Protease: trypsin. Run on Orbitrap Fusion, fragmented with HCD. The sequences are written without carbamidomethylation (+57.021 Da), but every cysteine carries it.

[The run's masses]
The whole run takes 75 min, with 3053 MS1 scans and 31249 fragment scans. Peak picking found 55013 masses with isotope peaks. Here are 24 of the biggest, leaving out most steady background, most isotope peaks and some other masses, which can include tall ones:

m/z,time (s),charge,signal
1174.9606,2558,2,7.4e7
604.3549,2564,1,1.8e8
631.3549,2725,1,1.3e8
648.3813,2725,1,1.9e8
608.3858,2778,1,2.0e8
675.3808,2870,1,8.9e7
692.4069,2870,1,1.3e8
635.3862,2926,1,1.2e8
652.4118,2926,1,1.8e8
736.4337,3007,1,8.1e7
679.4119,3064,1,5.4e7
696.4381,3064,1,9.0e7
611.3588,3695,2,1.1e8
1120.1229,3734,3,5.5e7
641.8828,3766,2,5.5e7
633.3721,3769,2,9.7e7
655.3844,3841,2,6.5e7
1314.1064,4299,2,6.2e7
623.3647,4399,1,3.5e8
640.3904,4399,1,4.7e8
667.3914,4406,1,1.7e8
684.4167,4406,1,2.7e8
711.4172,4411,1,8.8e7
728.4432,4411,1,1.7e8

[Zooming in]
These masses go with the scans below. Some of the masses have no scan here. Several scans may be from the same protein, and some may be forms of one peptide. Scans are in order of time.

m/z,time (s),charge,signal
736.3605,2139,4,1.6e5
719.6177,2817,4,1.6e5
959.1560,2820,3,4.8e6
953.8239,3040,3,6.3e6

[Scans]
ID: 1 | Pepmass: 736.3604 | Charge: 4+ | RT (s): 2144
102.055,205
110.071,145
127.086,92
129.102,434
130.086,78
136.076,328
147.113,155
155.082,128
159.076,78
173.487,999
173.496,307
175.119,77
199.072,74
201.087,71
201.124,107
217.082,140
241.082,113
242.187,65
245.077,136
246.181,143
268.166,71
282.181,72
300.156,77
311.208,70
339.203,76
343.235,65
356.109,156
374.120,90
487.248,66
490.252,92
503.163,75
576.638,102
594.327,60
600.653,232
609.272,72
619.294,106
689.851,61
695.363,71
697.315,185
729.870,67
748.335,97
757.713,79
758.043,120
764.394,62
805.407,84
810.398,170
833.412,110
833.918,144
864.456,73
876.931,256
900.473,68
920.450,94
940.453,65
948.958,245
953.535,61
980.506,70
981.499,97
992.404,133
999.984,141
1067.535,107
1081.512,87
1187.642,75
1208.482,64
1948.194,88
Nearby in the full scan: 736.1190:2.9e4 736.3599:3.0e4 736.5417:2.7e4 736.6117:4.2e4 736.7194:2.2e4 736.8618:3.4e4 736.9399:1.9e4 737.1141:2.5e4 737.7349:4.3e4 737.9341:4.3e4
Fragment ions:
m/z 175.119: y1 +R
m/z 953.535: y7
m/z 1187.642: y9 +PH
m/z 594.327: y9²⁺
m/z 833.412: y14²⁺
m/z 876.931: y15²⁺ +S
m/z 920.450: y16²⁺ +S
m/z 948.958: y17²⁺ +G
m/z 155.082: b2 +GP
m/z 268.166: b3 +L
m/z 339.203: b4 +A
m/z 940.453: y17-NH3²⁺
m/z 764.394: b9-H2O
m/z 127.086: a2
m/z 311.208: a4
m/z 282.181: int PLA
m/z 300.156: int AID
m/z 110.071: imm H
m/z 136.076: imm Y
m/z 833.918: y14²⁺ M+1
Proposed sequence: GPLAIDAGSYTGSSGGYNSPHNKNFFKR, 0.90

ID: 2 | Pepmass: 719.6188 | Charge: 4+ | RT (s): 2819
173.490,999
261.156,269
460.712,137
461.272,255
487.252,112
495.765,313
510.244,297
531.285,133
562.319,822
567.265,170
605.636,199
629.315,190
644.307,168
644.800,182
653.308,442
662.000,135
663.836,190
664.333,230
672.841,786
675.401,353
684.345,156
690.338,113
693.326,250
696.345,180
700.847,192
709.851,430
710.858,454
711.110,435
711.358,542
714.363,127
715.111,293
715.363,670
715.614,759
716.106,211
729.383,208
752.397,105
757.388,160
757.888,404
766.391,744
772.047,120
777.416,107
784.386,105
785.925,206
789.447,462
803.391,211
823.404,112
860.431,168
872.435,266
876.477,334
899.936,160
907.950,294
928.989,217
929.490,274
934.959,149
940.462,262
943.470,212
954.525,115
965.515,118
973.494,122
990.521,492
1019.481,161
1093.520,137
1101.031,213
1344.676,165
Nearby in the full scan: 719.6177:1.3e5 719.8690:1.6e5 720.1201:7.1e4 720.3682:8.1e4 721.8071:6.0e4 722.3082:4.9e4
Fragment ions:
m/z 261.156: y3 +GGK
m/z 461.272: y5 +SI
m/z 562.319: y6 +T
m/z 675.401: y7 +I
m/z 789.447: y8 +N
m/z 876.477: y9 +S
m/z 990.521: y10 +N
m/z 495.765: y10²⁺
m/z 531.285: y11²⁺ +A
m/z 1344.676: y14 +PDA
m/z 672.841: y14²⁺
m/z 729.383: y15²⁺ +L
m/z 785.925: y16²⁺ +L
m/z 928.989: y19²⁺ +NTA
m/z 460.712: b9²⁺
m/z 1019.481: b10 +V
m/z 510.244: b10²⁺
m/z 567.265: b11²⁺ +N
m/z 653.308: b13²⁺ +TA
m/z 709.851: b14²⁺ +L
m/z 766.391: b15²⁺ +L
m/z 872.435: b17²⁺ +PD
m/z 907.950: b18²⁺ +A
m/z 943.470: b19²⁺ +A
m/z 1101.031: b22²⁺ +NSN
m/z 973.494: y10-NH3
m/z 487.252: y10-NH3²⁺
m/z 663.836: y14-H2O²⁺
m/z 664.333: y14-NH3²⁺
m/z 777.416: y16-NH3²⁺
m/z 644.307: b13-H2O²⁺
m/z 644.800: b13-NH3²⁺
m/z 700.847: b14-H2O²⁺
m/z 757.388: b15-H2O²⁺
m/z 934.959: b19-NH3²⁺
m/z 715.111: parent-H2O⁴⁺
m/z 715.363: parent-NH3⁴⁺
m/z 715.614: parent-NH3⁴⁺ M+1
m/z 929.490: y19²⁺ M+1
Proposed sequence: TKNGDSGM(ox)LVNTALLPDAANSNITSIGGK, 0.99

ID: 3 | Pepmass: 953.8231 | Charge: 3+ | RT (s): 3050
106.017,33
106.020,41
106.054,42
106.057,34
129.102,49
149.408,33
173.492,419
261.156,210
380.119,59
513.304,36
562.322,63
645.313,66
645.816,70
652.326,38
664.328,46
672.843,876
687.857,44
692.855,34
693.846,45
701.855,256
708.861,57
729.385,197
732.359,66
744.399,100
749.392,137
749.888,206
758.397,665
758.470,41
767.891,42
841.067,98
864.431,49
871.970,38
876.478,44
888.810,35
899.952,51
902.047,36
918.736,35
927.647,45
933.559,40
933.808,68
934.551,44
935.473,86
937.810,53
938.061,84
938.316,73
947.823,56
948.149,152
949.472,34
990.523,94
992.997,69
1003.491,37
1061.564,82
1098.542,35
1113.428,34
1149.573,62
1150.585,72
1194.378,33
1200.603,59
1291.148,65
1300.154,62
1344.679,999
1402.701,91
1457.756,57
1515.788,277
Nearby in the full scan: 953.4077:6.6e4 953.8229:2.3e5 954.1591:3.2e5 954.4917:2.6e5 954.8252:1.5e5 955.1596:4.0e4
Compared with scan 2, this peptide measures about 16.00 Da lighter. Shared peaks include scan 2's y3, y6, y9, y10, y14, y14²⁺ and y15²⁺. Shifted by that mass, divided by the ion's charge: that scan's b10 to 1003.491, b13²⁺ to 645.313, b14²⁺ to 701.855, b15²⁺ to 758.397, b17²⁺ to 864.431.
Fragment ions:
m/z 261.156: y3 +GGK
m/z 562.322: y6 +TSI
m/z 876.478: y9 +SNI
m/z 990.523: y10 +N
m/z 1061.564: y11 +A
m/z 1344.679: y14 +PDA
m/z 672.843: y14²⁺
m/z 1457.756: y15 +L
m/z 729.385: y15²⁺
m/z 871.970: y18²⁺ +TAL
m/z 1003.491: b10
m/z 645.313: b13²⁺ +NTA
m/z 1402.701: b14 +L
m/z 701.855: b14²⁺
m/z 1515.788: b15 +L
m/z 758.397: b15²⁺
m/z 864.431: b17²⁺ +PD
m/z 899.952: b18²⁺ +A
m/z 935.473: b19²⁺ +A
m/z 1149.573: b23²⁺
m/z 1300.154: b26²⁺ +TSI
m/z 129.102: y1-H2O
m/z 664.328: y14-NH3²⁺
m/z 692.855: b14-H2O²⁺
m/z 749.392: b15-H2O²⁺
m/z 749.888: b15-NH3²⁺
m/z 1291.148: b26-H2O²⁺
m/z 947.823: parent-H2O³⁺
m/z 948.149: parent-NH3³⁺
m/z 645.816: b13²⁺ M+1
Proposed sequence: TKNGDSGMLVNTALLPDAANSNITSIGGK, 0.90

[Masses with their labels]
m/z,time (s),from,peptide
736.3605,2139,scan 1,GPLAIDAGSYTGSSGGYNSPHNKNFFKR
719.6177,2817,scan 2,TKNGDSGM(ox)LVNTALLPDAANSNITSIGGK
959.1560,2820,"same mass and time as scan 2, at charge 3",TKNGDSGM(ox)LVNTALLPDAANSNITSIGGK
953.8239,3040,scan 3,TKNGDSGMLVNTALLPDAANSNITSIGGK